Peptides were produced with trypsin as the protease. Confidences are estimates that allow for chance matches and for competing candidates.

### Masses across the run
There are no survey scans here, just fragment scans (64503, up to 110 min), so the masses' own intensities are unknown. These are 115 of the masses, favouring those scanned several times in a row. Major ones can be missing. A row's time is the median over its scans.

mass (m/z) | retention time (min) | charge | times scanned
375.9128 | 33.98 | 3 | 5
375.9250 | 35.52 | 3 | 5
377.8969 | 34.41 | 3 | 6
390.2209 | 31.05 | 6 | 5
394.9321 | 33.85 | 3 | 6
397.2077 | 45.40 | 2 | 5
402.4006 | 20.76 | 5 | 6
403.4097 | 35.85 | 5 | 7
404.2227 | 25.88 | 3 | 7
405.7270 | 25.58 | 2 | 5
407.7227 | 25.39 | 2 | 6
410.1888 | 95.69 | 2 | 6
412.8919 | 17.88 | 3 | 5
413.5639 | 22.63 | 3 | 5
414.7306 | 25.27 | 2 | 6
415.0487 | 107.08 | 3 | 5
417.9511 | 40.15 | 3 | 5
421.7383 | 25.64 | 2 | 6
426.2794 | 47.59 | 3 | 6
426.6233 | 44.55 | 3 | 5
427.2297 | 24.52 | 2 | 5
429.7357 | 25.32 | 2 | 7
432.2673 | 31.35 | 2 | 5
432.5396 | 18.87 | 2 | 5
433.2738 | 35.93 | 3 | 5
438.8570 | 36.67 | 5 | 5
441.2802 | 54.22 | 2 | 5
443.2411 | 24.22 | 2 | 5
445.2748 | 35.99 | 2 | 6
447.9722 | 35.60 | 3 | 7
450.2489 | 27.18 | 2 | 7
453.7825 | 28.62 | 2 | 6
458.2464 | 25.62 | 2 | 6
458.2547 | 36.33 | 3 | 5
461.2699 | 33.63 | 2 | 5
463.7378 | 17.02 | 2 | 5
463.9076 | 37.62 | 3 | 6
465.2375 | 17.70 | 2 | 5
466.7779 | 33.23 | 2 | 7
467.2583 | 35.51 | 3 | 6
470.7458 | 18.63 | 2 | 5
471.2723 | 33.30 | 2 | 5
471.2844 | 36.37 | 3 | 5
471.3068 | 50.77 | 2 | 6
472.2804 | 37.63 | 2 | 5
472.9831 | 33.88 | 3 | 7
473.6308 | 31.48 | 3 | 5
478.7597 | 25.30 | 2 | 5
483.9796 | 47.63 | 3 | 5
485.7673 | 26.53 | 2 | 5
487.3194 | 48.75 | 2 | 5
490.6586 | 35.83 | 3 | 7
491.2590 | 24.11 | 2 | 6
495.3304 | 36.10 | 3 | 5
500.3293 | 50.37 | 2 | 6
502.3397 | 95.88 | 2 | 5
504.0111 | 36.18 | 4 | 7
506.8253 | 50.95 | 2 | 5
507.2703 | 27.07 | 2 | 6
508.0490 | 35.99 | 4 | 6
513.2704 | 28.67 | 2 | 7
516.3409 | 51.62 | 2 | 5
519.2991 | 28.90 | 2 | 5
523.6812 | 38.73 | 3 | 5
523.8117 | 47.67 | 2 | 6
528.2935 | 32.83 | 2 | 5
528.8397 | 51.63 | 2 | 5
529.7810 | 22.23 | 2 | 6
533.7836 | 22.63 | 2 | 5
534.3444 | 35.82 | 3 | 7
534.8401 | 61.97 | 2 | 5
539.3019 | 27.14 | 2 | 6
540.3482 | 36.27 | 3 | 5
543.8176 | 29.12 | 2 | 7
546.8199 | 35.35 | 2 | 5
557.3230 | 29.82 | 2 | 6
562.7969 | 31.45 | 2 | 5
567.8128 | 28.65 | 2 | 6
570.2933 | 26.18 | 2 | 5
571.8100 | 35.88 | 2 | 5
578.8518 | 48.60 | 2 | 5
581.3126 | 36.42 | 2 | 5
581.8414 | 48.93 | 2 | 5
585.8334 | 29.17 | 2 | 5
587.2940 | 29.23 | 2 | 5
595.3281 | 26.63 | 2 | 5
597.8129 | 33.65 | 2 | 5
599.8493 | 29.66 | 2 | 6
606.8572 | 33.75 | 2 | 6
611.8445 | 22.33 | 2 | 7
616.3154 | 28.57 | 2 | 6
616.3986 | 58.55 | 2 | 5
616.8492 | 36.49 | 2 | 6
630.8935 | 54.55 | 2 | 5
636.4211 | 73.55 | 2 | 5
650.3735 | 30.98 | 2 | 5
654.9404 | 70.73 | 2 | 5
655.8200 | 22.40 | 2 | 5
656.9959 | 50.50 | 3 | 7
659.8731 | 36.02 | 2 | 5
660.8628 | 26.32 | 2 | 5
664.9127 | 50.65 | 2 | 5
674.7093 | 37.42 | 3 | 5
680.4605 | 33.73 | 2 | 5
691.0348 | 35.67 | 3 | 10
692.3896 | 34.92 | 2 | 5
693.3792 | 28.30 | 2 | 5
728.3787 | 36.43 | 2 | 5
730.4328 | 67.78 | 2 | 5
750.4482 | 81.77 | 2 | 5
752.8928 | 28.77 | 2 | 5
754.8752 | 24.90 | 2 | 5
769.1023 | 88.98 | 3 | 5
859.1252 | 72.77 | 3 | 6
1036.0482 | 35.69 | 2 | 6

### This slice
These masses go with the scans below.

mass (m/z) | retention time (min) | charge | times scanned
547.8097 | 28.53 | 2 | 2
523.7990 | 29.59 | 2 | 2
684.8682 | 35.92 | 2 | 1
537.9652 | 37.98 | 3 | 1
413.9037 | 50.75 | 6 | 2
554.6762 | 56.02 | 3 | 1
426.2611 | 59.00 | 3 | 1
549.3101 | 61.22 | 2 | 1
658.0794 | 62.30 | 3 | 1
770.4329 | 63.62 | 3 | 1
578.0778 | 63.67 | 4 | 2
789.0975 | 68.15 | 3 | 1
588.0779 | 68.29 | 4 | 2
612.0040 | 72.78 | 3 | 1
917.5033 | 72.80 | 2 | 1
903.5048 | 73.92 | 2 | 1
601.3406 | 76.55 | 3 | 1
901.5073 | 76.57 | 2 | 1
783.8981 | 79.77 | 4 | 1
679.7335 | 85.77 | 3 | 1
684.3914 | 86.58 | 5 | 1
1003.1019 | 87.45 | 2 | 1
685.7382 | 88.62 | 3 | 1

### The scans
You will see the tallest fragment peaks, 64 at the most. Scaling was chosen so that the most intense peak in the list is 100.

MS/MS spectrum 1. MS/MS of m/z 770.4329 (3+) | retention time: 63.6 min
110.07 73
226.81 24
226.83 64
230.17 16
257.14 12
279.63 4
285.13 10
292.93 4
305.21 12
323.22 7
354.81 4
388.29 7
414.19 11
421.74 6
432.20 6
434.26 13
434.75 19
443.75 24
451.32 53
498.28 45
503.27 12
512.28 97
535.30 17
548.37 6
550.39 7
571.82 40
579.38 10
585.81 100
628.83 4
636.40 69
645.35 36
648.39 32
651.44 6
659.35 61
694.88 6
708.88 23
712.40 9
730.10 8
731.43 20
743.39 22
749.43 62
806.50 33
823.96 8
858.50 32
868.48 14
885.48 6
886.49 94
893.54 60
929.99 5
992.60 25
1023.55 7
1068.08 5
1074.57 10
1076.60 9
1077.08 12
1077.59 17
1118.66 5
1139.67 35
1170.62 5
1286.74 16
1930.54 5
Peaks accounted for:
585.81  b7²⁺
512.28  b6²⁺
886.49  b5
110.07  imm H
636.40  y3
749.43  b4
659.35  b8²⁺
893.54  y6
451.32  y1
1139.67  y8
806.50  y5
648.39  b3
858.50  a5
992.60  y7
443.75  b5²⁺
708.88  b9²⁺
743.39  b10-H2O²⁺
731.43  b4-H2O
434.75  b5-H2O²⁺
535.30  b2
1286.74  y9
868.48  b5-H2O
434.26  b1
257.14  internal HF-CO
305.21  whole tag
503.27  b6-H2O²⁺
285.13  internal HF
579.38  y2
712.40  y10²⁺
1023.55  b6
432.20  internal HFF
1170.62  b7
929.99  b14²⁺
Hits:
1. [TMTpro]-ETITHHFFVSGIGQK[TMTpro] [very high]

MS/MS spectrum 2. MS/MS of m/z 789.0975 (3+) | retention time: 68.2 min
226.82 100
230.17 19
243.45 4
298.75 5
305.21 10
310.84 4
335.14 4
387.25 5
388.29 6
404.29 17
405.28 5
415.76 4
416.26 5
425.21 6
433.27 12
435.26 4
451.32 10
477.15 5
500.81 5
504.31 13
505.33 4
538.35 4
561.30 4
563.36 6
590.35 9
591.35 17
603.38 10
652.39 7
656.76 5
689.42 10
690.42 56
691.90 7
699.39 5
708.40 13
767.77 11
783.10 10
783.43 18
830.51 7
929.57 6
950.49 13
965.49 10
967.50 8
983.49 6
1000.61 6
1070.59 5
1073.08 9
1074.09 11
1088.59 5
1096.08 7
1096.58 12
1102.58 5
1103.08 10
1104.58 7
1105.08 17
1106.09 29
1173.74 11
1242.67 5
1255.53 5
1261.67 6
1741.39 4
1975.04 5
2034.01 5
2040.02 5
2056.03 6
Peaks accounted for:
783.43  prec-H2O³⁺ M+1
708.40  y9²⁺
504.31  b2
950.49  b6
1096.58  b14²⁺ M+1
433.27  b1
603.38  b3
305.21  whole tag
783.10  prec-H2O³⁺
965.49  y8-H2O
691.90  b7²⁺
1096.08  b14²⁺
425.21  y3
983.49  y8
405.28  a1
699.39  y9-H2O²⁺
Hits:
1. [TMTpro]-QAVTMDK[TMTpro]P[Oxidation]FLNAYSR [moderate]

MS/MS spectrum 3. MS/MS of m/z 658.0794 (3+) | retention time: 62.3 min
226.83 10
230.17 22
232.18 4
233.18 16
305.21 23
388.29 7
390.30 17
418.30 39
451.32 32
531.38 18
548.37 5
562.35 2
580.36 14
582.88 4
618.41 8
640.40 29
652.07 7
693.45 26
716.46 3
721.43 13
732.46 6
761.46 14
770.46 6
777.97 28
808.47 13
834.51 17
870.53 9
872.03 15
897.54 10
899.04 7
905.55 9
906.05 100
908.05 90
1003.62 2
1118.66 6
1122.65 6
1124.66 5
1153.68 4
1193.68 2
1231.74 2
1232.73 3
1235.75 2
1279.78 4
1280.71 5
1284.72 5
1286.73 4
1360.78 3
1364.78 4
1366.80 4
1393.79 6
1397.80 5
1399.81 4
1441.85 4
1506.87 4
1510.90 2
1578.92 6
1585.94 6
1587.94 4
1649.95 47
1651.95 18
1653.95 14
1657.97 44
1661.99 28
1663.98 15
Peaks accounted for:
418.30  b1
451.32  y1
640.40  b6²⁺
777.97  y8²⁺
693.45  y3
305.21  whole tag
531.38  b2
390.30  a1
761.46  b8²⁺
580.36  y2
721.43  y7²⁺
808.47  y4
618.41  b3
652.07  prec-H2O³⁺
732.46  b4
582.88  b5²⁺
1279.78  b6
1441.85  y7
562.35  y2-H2O
Hits:
1. [TMTpro]-ILSNK[TMTpro]DLEK[TMTpro] [very high]

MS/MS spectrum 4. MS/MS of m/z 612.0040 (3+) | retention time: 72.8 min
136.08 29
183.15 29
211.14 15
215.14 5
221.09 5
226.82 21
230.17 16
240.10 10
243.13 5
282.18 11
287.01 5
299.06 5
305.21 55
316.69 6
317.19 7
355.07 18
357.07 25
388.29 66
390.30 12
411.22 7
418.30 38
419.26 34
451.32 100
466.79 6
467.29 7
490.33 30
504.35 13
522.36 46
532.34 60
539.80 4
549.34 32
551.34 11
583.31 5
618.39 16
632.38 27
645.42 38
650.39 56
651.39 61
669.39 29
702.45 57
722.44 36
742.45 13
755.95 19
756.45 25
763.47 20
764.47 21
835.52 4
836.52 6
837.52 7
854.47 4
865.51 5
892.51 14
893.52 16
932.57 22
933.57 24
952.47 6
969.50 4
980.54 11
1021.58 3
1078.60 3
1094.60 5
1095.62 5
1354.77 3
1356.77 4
Peaks accounted for:
451.32  y1
532.34  b2
702.45  b4
305.21  whole tag
645.42  b3
419.26  b1
136.08  imm Y
669.39  y2
504.35  a2
980.54  b6
952.47  y5-NH3
865.51  b5
854.47  y4
969.50  y5
Hits:
1. [TMTpro]-NLLGYDNAW[Dioxidation]K[TMTpro] [high]

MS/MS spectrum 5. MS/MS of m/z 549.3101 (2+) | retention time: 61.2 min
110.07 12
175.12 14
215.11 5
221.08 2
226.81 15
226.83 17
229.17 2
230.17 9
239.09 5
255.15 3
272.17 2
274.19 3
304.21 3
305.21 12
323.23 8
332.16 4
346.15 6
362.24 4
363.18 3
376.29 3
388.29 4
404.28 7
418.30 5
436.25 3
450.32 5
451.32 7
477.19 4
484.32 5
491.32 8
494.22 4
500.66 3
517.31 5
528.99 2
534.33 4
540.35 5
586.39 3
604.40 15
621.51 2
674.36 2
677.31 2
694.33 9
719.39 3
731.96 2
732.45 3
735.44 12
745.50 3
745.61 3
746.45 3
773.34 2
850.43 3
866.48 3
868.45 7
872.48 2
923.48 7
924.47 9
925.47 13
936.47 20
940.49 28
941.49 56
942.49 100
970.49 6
Peaks accounted for:
604.40  b3
175.12  y1
305.21  whole tag
735.44  b4
694.33  y6
491.32  b2
404.28  b1
346.15  y3-NH3
215.11  y2-NH3
494.22  y4
477.19  y4-NH3
866.48  b5
363.18  y3
586.39  b3-H2O
376.29  a1
677.31  y6-NH3
Hits:
1. [TMTpro]-VSIMMGR [very high]

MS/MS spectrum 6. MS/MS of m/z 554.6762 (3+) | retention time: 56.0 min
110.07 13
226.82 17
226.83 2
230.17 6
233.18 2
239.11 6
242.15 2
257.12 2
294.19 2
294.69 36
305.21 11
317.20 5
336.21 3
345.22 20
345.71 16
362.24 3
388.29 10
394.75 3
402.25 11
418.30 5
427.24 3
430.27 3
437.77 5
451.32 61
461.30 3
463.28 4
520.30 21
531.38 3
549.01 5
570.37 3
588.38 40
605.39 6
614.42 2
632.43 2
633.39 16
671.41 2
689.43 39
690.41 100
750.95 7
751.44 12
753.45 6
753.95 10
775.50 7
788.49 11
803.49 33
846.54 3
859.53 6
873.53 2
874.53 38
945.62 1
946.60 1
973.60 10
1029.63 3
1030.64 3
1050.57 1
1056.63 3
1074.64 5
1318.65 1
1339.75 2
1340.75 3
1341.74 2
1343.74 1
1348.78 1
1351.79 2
Peaks accounted for:
690.41  b5
451.32  y1
588.38  y2
689.43  y3
874.53  b7
294.69  y2²⁺
803.49  b6
520.30  b3
345.22  y3²⁺
633.39  b4
110.07  imm H
788.49  y4
305.21  whole tag
973.60  b8
775.50  a6
859.53  y5
239.11  internal TH
605.39  a4
549.01  prec-NH3³⁺
1074.64  b9
463.28  b2
430.27  y5²⁺
362.24  b1
336.21  y3-H2O²⁺
394.75  y4²⁺
1056.63  b9-H2O
1030.64  y7 M+1
846.54  a7
570.37  y2-H2O
1029.63  y7
671.41  y3-H2O
242.15  internal GLA
Hits:
1. [TMTpro]-GTGLGLAVTHK[TMTpro] [very high]

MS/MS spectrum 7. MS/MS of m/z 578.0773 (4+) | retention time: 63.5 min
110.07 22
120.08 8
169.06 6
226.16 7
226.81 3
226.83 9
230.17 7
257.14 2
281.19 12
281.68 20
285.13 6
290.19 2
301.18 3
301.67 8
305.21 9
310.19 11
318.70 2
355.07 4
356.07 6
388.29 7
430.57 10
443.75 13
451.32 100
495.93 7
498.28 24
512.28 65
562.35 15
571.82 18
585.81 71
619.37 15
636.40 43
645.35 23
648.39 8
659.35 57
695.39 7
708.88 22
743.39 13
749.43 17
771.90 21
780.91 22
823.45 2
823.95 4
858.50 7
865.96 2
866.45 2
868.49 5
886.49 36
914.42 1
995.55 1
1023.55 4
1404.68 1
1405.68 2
Same neutral mass as scan 1, in a different charge state and at about the same time. Recurring here: that scan's b5²⁺, b6, b6²⁺, b7²⁺, b8²⁺, b9²⁺, y1 and y3.
Peaks accounted for:
451.32  y1
585.81  b7²⁺
512.28  b6²⁺
659.35  b8²⁺
636.40  y3
886.49  b5
110.07  imm H
780.91  b11²⁺
708.88  b9²⁺
771.90  b11-H2O²⁺
281.68  y2-NH3²⁺
749.43  b4
562.35  y2-NH3
619.37  y3-NH3
743.39  b10-H2O²⁺
443.75  b5²⁺
310.19  y3-NH3²⁺
305.21  whole tag
120.08  imm F
648.39  b3
226.16  y1²⁺
858.50  a5
285.13  internal HF
868.49  b5-H2O
1023.55  b6
290.19  y2²⁺
257.14  internal HF-CO
318.70  y3²⁺
865.96  b13²⁺
995.55  a6
Hits:
1. [TMTpro]-ETITHHFFVSGIGQK[TMTpro] [very high]

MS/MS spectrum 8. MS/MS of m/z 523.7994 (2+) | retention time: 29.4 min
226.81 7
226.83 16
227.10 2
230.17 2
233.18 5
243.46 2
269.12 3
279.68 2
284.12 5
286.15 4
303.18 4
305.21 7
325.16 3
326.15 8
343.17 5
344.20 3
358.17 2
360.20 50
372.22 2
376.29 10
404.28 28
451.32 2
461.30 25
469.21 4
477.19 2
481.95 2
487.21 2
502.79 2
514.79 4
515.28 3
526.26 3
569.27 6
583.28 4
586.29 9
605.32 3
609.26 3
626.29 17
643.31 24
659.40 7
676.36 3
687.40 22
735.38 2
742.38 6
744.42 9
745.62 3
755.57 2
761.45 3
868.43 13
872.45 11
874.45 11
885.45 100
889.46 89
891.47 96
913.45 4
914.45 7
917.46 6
Peaks accounted for:
360.20  y3
404.28  b1
461.30  b2
643.31  y6
687.40  b4
626.29  y6-NH3
376.29  a1
744.42  b5
586.29  y5
659.40  a4
305.21  whole tag
569.27  y5-NH3
284.12  internal GPE
343.17  y3-NH3
286.15  y2-NH3
514.79  prec-H2O²⁺
303.18  y2
515.28  prec-NH3²⁺
Hits:
1. [TMTpro]-VGPEGQR [high]

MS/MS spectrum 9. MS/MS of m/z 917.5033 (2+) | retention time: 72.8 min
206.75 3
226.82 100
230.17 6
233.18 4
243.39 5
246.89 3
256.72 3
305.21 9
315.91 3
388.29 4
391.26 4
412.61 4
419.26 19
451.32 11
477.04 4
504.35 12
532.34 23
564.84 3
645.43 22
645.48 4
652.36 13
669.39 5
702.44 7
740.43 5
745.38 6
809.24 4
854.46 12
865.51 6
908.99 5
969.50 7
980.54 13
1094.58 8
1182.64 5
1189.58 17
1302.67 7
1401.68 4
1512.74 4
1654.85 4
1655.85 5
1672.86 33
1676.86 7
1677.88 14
Same neutral mass as scan 4, at another charge and at about the same time. Shared peaks include scan 4's b3, b4, b5, b6, y1, y2, y4 and y5.
Peaks accounted for:
532.34  b2
645.43  b3
419.26  b1
1189.58  y7
980.54  b6
652.36  y2-NH3
854.46  y4
504.35  a2
451.32  y1
305.21  whole tag
1094.58  b7
1302.67  y8
702.44  b4
969.50  y5
865.51  b5
669.39  y2
740.43  y3
908.99  prec-NH3²⁺
391.26  a1
Hits:
1. [TMTpro]-NLLGYDNAW[Dioxidation]K[TMTpro] [high]

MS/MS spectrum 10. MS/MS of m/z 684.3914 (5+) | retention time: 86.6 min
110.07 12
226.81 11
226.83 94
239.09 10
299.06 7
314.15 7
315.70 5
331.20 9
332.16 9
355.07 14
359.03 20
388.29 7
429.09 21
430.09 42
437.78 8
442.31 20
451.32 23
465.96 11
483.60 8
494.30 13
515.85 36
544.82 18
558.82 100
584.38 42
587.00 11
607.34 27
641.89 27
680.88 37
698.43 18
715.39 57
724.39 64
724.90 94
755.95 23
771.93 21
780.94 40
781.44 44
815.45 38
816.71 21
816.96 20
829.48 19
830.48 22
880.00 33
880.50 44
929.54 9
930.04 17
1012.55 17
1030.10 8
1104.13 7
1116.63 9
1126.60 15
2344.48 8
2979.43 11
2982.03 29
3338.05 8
Peaks accounted for:
558.82  b7²⁺
724.90  b10²⁺ M+1
724.39  b10²⁺
715.39  b10-H2O²⁺
880.50  y9²⁺ M+1
781.44  b11²⁺ M+1
584.38  y4²⁺
780.94  b11²⁺
680.88  b9²⁺
515.85  y3²⁺
880.00  y9²⁺
607.34  b8²⁺
641.89  y5²⁺
755.95  y7²⁺
451.32  y1
830.48  b12²⁺
771.93  b11-H2O²⁺
442.31  y2²⁺
829.48  y8²⁺
698.43  y6²⁺
930.04  y10²⁺ M+1
494.30  b6²⁺
110.07  imm H
465.96  y6³⁺
587.00  y9³⁺
331.20  b3²⁺
929.54  y10²⁺
1116.63  b7
332.16  internal PFS
314.15  internal PFS-H2O
Hits:
1. [TMTpro]-RAEVLNEPFSLVTFDIDHFK[TMTpro]K[TMTpro] [very high]

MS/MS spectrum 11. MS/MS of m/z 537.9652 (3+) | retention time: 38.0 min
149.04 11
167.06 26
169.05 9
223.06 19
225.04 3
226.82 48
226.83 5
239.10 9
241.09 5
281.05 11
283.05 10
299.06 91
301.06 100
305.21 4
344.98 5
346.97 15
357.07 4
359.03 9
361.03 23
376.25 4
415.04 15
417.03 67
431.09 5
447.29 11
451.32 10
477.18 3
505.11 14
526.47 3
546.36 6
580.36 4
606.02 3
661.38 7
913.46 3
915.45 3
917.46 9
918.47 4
Peaks accounted for:
447.29  b2
451.32  y1
661.38  b4
546.36  b3
305.21  whole tag
580.36  y2
376.25  b1
Hits:
1. [TMTpro]-AAVDQENEK[TMTpro] [high]

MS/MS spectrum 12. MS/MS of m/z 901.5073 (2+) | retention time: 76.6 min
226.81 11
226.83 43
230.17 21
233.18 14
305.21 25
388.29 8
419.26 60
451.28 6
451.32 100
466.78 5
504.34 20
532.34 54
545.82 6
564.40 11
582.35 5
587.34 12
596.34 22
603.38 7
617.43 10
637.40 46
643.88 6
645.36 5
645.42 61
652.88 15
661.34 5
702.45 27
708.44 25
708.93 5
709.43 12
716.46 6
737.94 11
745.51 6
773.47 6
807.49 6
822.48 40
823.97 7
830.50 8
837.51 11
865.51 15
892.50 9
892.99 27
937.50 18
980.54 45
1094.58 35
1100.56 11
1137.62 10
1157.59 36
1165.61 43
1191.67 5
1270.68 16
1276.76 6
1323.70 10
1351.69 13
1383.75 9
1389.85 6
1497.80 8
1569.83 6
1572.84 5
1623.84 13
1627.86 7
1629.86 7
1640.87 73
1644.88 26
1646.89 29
Against scan 4, this peptide measures about 31.99 Da lighter. Recurring here: that scan's b1, b2, b3, b4, b5, b6 and y1. Shifted by that mass: scan 4's y2 to 637.40, y4 to 822.48, y5 to 937.50.
Peaks accounted for:
451.32  y1
645.42  b3
419.26  b1
532.34  b2
637.40  y2
980.54  b6
1165.61  b8
822.48  y4
1157.59  y7
1094.58  b7
702.45  b4
892.99  prec-NH3²⁺
305.21  whole tag
708.44  y3
504.34  a2
937.50  y5
1270.68  y8
865.51  b5
1351.69  b9
1100.56  y6
1323.70  a9
1137.62  a8
617.43  a3
1383.75  y9
892.50  prec-H2O²⁺
Hits:
1. [TMTpro]-NLLGYDNAWK[TMTpro] [very high]

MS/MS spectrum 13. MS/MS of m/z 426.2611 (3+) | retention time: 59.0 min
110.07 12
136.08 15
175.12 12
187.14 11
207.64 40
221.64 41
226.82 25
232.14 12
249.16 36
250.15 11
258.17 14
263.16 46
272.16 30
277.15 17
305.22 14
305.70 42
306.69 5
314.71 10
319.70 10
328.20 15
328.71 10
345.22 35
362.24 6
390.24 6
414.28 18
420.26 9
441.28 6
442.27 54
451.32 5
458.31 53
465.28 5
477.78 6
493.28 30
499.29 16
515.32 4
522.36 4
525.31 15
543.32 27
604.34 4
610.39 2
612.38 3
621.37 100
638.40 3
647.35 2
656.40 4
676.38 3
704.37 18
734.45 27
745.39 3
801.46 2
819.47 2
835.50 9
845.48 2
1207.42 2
Peaks accounted for:
621.37  y5
442.27  b1
458.31  y4
263.16  b2-H2O²⁺
221.64  b1²⁺
249.16  internal LY-CO
345.22  y3
272.16  b2²⁺
543.32  b2
734.45  y6
414.28  a1
277.15  internal LY
328.20  y3-NH3
525.31  b2-H2O
136.08  imm Y
305.22  whole tag
175.12  y1
110.07  imm H
232.14  y2
328.71  b3²⁺
319.70  b3-H2O²⁺
835.50  y7
420.26  prec-H2O³⁺
390.24  internal LYL
441.28  y4-NH3
656.40  b3
604.34  y5-NH3
515.32  a2
638.40  b3-H2O
819.47  b4
801.46  b4-H2O
Hits:
1. [TMTpro]-HTLYLLGR [very high]

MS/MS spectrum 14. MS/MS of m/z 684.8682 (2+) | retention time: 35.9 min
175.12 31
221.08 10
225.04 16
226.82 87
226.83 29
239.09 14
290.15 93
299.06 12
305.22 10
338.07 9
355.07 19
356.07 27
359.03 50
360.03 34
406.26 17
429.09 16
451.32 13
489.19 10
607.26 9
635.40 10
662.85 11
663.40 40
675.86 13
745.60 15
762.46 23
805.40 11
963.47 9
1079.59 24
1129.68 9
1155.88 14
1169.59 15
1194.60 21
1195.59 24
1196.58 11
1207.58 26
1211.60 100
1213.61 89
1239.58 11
Peaks accounted for:
290.15  y2
663.40  b4
175.12  y1
1079.59  b8
762.46  b5
1194.60  b9
406.26  b1
675.86  prec-H2O²⁺
805.40  y7
305.22  whole tag
489.19  y4-NH3
635.40  a4
963.47  y9
607.26  y5
Hits:
1. [TMTpro]-TGTVVTTDDR [very high]

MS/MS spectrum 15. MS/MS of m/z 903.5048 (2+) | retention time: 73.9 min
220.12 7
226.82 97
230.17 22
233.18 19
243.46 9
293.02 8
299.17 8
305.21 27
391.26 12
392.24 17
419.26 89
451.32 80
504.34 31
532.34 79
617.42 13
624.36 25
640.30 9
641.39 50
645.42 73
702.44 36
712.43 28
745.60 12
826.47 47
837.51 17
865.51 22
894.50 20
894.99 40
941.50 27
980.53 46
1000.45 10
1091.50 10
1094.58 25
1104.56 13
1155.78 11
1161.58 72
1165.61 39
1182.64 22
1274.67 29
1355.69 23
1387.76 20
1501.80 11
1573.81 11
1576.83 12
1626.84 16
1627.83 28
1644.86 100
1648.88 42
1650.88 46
Relative to scan 12, the neutral mass is about 4.00 Da heavier. The peaks in common include that scan's b2, b3, b4, b5, b6, b7, b8 and y1. Moved by the same mass: that scan's b9 to 1355.69, y2 to 641.39, y3 to 712.43, y4 to 826.47, y5 to 941.50.
Peaks accounted for:
419.26  b1
451.32  y1
532.34  b2
645.42  b3
1161.58  y7
641.39  y2
826.47  y4
980.53  b6
894.99  prec-NH3²⁺
1165.61  b8
702.44  b4
504.34  a2
1274.67  y8
712.43  y3
941.50  y5
305.21  whole tag
624.36  y2-NH3
1094.58  b7
1355.69  b9
865.51  b5
1387.76  y9
894.50  prec-H2O²⁺
837.51  a5
1104.56  y6
617.42  a3
391.26  a1
Hits:
1. [TMTpro]-NLLGYDNAW[Trp->Kynurenin]K[TMTpro] [high]

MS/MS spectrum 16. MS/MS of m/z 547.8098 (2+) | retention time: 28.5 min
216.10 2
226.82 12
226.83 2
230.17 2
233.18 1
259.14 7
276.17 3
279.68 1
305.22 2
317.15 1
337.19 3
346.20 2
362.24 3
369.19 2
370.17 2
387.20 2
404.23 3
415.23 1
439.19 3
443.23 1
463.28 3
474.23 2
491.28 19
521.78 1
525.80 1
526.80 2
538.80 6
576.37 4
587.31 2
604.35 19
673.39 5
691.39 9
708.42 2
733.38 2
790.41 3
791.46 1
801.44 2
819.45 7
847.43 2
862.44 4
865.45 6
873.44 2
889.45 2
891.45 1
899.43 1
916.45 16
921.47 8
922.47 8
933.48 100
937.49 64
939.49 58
Peaks accounted for:
491.28  b2
691.39  b4
819.45  b5
259.14  y2-NH3
538.80  prec-H2O²⁺
673.39  b4-H2O
576.37  a3
463.28  a2
362.24  b1
404.23  y3
276.17  y2
733.38  y6
474.23  y4-NH3
801.44  b5-H2O
387.20  y3-NH3
305.22  whole tag
587.31  y5-NH3
317.15  internal SQT
791.46  a5
Hits:
1. [TMTpro]-GEISQTR [very high]

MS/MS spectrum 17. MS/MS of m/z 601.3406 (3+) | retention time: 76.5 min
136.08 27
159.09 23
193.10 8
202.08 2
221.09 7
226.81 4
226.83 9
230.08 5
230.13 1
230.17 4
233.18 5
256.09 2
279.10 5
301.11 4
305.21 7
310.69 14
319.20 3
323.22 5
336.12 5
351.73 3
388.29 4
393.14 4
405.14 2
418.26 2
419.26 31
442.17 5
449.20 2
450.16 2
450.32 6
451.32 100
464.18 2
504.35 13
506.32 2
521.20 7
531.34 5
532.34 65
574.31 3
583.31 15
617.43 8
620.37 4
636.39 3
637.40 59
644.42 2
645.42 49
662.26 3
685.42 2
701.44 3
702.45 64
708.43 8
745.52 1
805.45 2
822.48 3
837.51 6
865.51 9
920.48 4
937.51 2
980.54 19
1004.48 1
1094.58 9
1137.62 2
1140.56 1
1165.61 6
Same neutral mass as scan 12, in a different charge state and at about the same time. Shared peaks include that scan's b6, b7, b8, y1, y2, y3, y4 and y5.
Peaks accounted for:
451.32  y1
532.34  b2
702.45  b4
637.40  y2
645.42  b3
419.26  b1
136.08  imm Y
159.09  imm W
980.54  b6
310.69  y2-NH3²⁺
504.35  a2
1094.58  b7
865.51  b5
193.10  internal GY-CO
708.43  y3
617.43  a3
305.21  whole tag
221.09  internal GY
1165.61  b8
837.51  a5
336.12  internal GYD
230.08  internal DN
279.10  internal YD
620.37  y2-NH3
920.48  y5-NH3
393.14  internal YDN
301.11  internal DNA
822.48  y4
319.20  y2²⁺
805.45  y4-NH3
1137.62  a8
449.20  internal LGYD
937.51  y5
685.42  b4-NH3
450.16  internal GYDN
202.08  internal DN-CO
464.18  internal YDNA
1140.56  y7-NH3
Hits:
1. [TMTpro]-NLLGYDNAWK[TMTpro] [very high]

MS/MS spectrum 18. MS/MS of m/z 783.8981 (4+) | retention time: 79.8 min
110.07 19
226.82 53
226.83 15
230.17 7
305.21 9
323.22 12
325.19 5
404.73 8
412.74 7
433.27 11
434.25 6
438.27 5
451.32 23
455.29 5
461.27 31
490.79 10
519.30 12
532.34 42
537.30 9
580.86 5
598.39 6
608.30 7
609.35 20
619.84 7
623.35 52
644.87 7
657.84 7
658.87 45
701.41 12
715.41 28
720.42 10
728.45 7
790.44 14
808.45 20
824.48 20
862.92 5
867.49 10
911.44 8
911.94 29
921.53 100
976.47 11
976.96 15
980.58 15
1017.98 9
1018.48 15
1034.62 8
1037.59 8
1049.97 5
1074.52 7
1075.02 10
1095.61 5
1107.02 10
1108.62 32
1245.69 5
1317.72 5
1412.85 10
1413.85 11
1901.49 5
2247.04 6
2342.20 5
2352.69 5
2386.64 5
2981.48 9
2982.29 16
Peaks accounted for:
921.53  b6
911.94  y15²⁺ M+1
808.45  b5
110.07  imm H
790.44  b5-H2O
537.30  b2
305.21  whole tag
911.44  y15²⁺
1034.62  b7
608.30  y10²⁺
862.92  y14²⁺
Hits:
1. [TMTpro]-MTIGTILM[Oxidation]EPMQIHNIGENNNERR as its M+1 isotope [high]

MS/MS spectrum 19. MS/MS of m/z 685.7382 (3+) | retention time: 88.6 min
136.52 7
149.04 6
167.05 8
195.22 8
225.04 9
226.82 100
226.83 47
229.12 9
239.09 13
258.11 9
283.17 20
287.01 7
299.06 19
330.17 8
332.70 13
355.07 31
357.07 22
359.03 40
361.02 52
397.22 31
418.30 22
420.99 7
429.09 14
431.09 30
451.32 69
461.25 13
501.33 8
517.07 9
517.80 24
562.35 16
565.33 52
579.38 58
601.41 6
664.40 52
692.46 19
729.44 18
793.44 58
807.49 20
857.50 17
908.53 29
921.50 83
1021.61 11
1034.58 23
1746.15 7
Peaks accounted for:
921.50  b5
451.32  y1
579.38  y2
793.44  b4
664.40  b3
565.33  b2
908.53  y5
1034.58  b6
418.30  b1
807.49  y4
692.46  y3
729.44  b4-CH4SO
857.50  b5-CH4SO
562.35  y2-NH3
1021.61  y6
229.12  internal VE
258.11  internal EQ
330.17  internal LTD
501.33  b2-CH4SO
Hits:
1. [TMTpro]-LM[Oxidation]VEQILTDLQK[TMTpro] [very high]

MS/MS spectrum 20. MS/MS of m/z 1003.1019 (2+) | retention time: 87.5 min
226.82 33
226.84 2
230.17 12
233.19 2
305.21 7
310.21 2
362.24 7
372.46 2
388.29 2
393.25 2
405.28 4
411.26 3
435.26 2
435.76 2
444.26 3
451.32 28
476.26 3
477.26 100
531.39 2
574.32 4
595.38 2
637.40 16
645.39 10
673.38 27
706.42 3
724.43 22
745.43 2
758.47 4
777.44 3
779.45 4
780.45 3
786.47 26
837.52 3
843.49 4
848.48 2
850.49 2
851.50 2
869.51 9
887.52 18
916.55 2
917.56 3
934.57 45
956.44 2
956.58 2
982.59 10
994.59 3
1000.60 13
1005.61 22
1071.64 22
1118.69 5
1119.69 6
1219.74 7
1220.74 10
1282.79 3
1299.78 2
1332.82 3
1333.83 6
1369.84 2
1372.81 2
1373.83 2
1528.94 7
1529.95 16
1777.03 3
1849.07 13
Peaks accounted for:
477.26  b2
934.57  y5
451.32  y1
673.38  b4
786.47  b5
1005.61  y6
724.43  y3
1071.64  b8
887.52  b6
637.40  y2
1000.60  b7
982.59  b7-H2O
1220.74  y8 M+1
645.39  a4
869.51  b6-H2O
305.21  whole tag
1219.74  y8
362.24  b1
1528.94  y11
1119.69  y7 M+1
1118.69  y7
758.47  a5
574.32  b3
1332.82  y9
837.52  y4
706.42  y3-H2O
411.26  internal PVIT
994.59  prec-NH3²⁺
916.55  y5-H2O
310.21  internal PVI
595.38  internal PVITIA
Hits:
1. [TMTpro]-GDPVITIAPLSWK[TMTpro] [very high]

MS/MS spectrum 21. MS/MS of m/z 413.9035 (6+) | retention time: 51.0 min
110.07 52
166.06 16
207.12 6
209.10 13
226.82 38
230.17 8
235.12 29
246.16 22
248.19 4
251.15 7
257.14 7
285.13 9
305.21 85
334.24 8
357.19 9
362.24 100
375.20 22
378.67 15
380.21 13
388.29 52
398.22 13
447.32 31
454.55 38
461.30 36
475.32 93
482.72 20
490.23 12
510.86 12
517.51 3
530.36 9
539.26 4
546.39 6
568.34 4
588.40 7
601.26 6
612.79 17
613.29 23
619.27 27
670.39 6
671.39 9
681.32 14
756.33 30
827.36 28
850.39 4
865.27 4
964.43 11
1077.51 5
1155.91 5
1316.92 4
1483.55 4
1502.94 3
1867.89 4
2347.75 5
Peaks accounted for:
362.24  b1
475.32  b2
305.21  whole tag
110.07  imm H
454.55  y11³⁺
447.32  a2
756.33  y6
235.12  internal PH
827.36  y7
619.27  y5
613.29  y10²⁺ M+1
375.20  y3
246.16  y2
482.72  y8²⁺
612.79  y10²⁺
378.67  y6²⁺
681.32  y11²⁺
398.22  internal HFL
209.10  internal HA
490.23  y4
510.86  b4²⁺
964.43  y8
357.19  y3-H2O
285.13  internal HF
530.36  internal K[TMTpro]P
334.24  a1
588.40  b3
251.15  internal LH
257.14  internal HF-CO
546.39  internal IK[TMTpro]
601.26  y5-H2O
207.12  internal PH-CO
1077.51  y9
539.26  y9²⁺
Hits:
1. [TMTpro]-GIIK[TMTpro]PHFLHAHEDEAR [very high]

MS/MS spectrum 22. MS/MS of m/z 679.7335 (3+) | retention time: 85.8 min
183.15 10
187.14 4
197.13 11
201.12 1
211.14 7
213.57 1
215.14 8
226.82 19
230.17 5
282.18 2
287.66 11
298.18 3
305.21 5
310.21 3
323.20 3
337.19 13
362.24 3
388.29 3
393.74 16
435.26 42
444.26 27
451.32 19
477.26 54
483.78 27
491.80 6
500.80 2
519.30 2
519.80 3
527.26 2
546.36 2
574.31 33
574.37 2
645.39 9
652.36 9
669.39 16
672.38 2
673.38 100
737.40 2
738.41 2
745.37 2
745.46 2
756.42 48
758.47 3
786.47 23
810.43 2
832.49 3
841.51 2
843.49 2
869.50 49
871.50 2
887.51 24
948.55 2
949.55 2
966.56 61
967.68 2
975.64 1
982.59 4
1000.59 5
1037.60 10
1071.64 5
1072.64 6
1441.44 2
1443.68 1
Relative to scan 20, the neutral mass is about 31.99 Da heavier. Shared peaks include that scan's b2, b3, b4, b5, b6, b7, b8 and y1. Shifted by that mass: scan 20's y2 to 669.39, y3 to 756.42, y4 to 869.50, y5 to 966.56, y6 to 1037.60.
Peaks accounted for:
673.38  b4
966.56  y5
477.26  b2
869.50  y4
756.42  y3
435.26  y4²⁺
574.31  b3
483.78  y5²⁺
887.51  b6
786.47  b5
451.32  y1
669.39  y2
197.13  internal PV
183.15  internal PL-CO
1037.60  y6
652.36  y2-NH3
645.39  a4
215.14  internal IT
211.14  internal PL
1072.64  b8 M+1
305.21  whole tag
1000.59  b7
1071.64  b8
982.59  b7-H2O
187.14  internal IT-CO
298.18  internal PLS
310.21  internal PVI
362.24  b1
758.47  a5
519.80  y6²⁺ M+1
519.30  y6²⁺
949.55  y5-H2O M+1
948.55  y5-H2O
282.18  internal IAP
738.41  y3-H2O
201.12  internal LS
Hits:
1. [TMTpro]-GDPVITIAPLSW[Dioxidation]K[TMTpro] [high]

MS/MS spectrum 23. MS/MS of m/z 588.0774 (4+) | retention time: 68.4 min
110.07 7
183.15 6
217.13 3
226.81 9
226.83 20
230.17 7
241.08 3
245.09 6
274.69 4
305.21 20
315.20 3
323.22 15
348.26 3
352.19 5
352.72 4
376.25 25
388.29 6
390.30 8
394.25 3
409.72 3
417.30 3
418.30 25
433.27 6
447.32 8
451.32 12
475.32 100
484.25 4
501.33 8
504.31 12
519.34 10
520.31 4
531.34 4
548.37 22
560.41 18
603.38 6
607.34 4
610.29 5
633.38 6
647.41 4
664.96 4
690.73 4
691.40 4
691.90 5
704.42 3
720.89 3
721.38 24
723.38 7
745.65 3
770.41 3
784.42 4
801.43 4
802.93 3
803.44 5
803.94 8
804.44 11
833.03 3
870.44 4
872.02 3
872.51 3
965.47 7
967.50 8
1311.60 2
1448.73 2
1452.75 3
Peaks accounted for:
305.21  whole tag
504.31  b2
967.50  y8
723.38  y6
433.27  b1
603.38  b3
691.90  b7²⁺
610.29  y5
484.25  y8²⁺
870.44  y7
691.40  y9-H2O²⁺
704.42  b4
Hits:
1. [TMTpro]-QAVTMDK[TMTpro]PFLNAYSR [high]

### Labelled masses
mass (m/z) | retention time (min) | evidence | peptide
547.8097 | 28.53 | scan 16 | [TMTpro]-GEISQTR
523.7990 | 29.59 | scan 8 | [TMTpro]-VGPEGQR
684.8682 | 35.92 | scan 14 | [TMTpro]-TGTVVTTDDR
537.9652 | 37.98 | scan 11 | [TMTpro]-AAVDQENEK[TMTpro]
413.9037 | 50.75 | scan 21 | [TMTpro]-GIIK[TMTpro]PHFLHAHEDEAR
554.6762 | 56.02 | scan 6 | [TMTpro]-GTGLGLAVTHK[TMTpro]
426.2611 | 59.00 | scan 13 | [TMTpro]-HTLYLLGR
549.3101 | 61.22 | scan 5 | [TMTpro]-VSIMMGR
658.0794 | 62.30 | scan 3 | [TMTpro]-ILSNK[TMTpro]DLEK[TMTpro]
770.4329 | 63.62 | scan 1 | [TMTpro]-ETITHHFFVSGIGQK[TMTpro]
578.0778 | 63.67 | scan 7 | [TMTpro]-ETITHHFFVSGIGQK[TMTpro]
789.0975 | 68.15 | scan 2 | [TMTpro]-QAVTMDK[TMTpro]P[Oxidation]FLNAYSR (uncertain)
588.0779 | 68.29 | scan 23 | [TMTpro]-QAVTMDK[TMTpro]PFLNAYSR
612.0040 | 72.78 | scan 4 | [TMTpro]-NLLGYDNAW[Dioxidation]K[TMTpro]
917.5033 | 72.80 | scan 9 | [TMTpro]-NLLGYDNAW[Dioxidation]K[TMTpro]
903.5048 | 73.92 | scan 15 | [TMTpro]-NLLGYDNAW[Trp->Kynurenin]K[TMTpro]
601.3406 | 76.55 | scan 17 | [TMTpro]-NLLGYDNAWK[TMTpro]
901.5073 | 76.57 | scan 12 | [TMTpro]-NLLGYDNAWK[TMTpro]
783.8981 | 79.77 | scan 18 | [TMTpro]-MTIGTILM[Oxidation]EPMQIHNIGENNNERR as its M+1 isotope
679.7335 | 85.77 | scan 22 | [TMTpro]-GDPVITIAPLSW[Dioxidation]K[TMTpro]
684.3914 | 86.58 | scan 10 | [TMTpro]-RAEVLNEPFSLVTFDIDHFK[TMTpro]K[TMTpro]
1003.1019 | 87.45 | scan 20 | [TMTpro]-GDPVITIAPLSWK[TMTpro]
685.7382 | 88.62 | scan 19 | [TMTpro]-LM[Oxidation]VEQILTDLQK[TMTpro]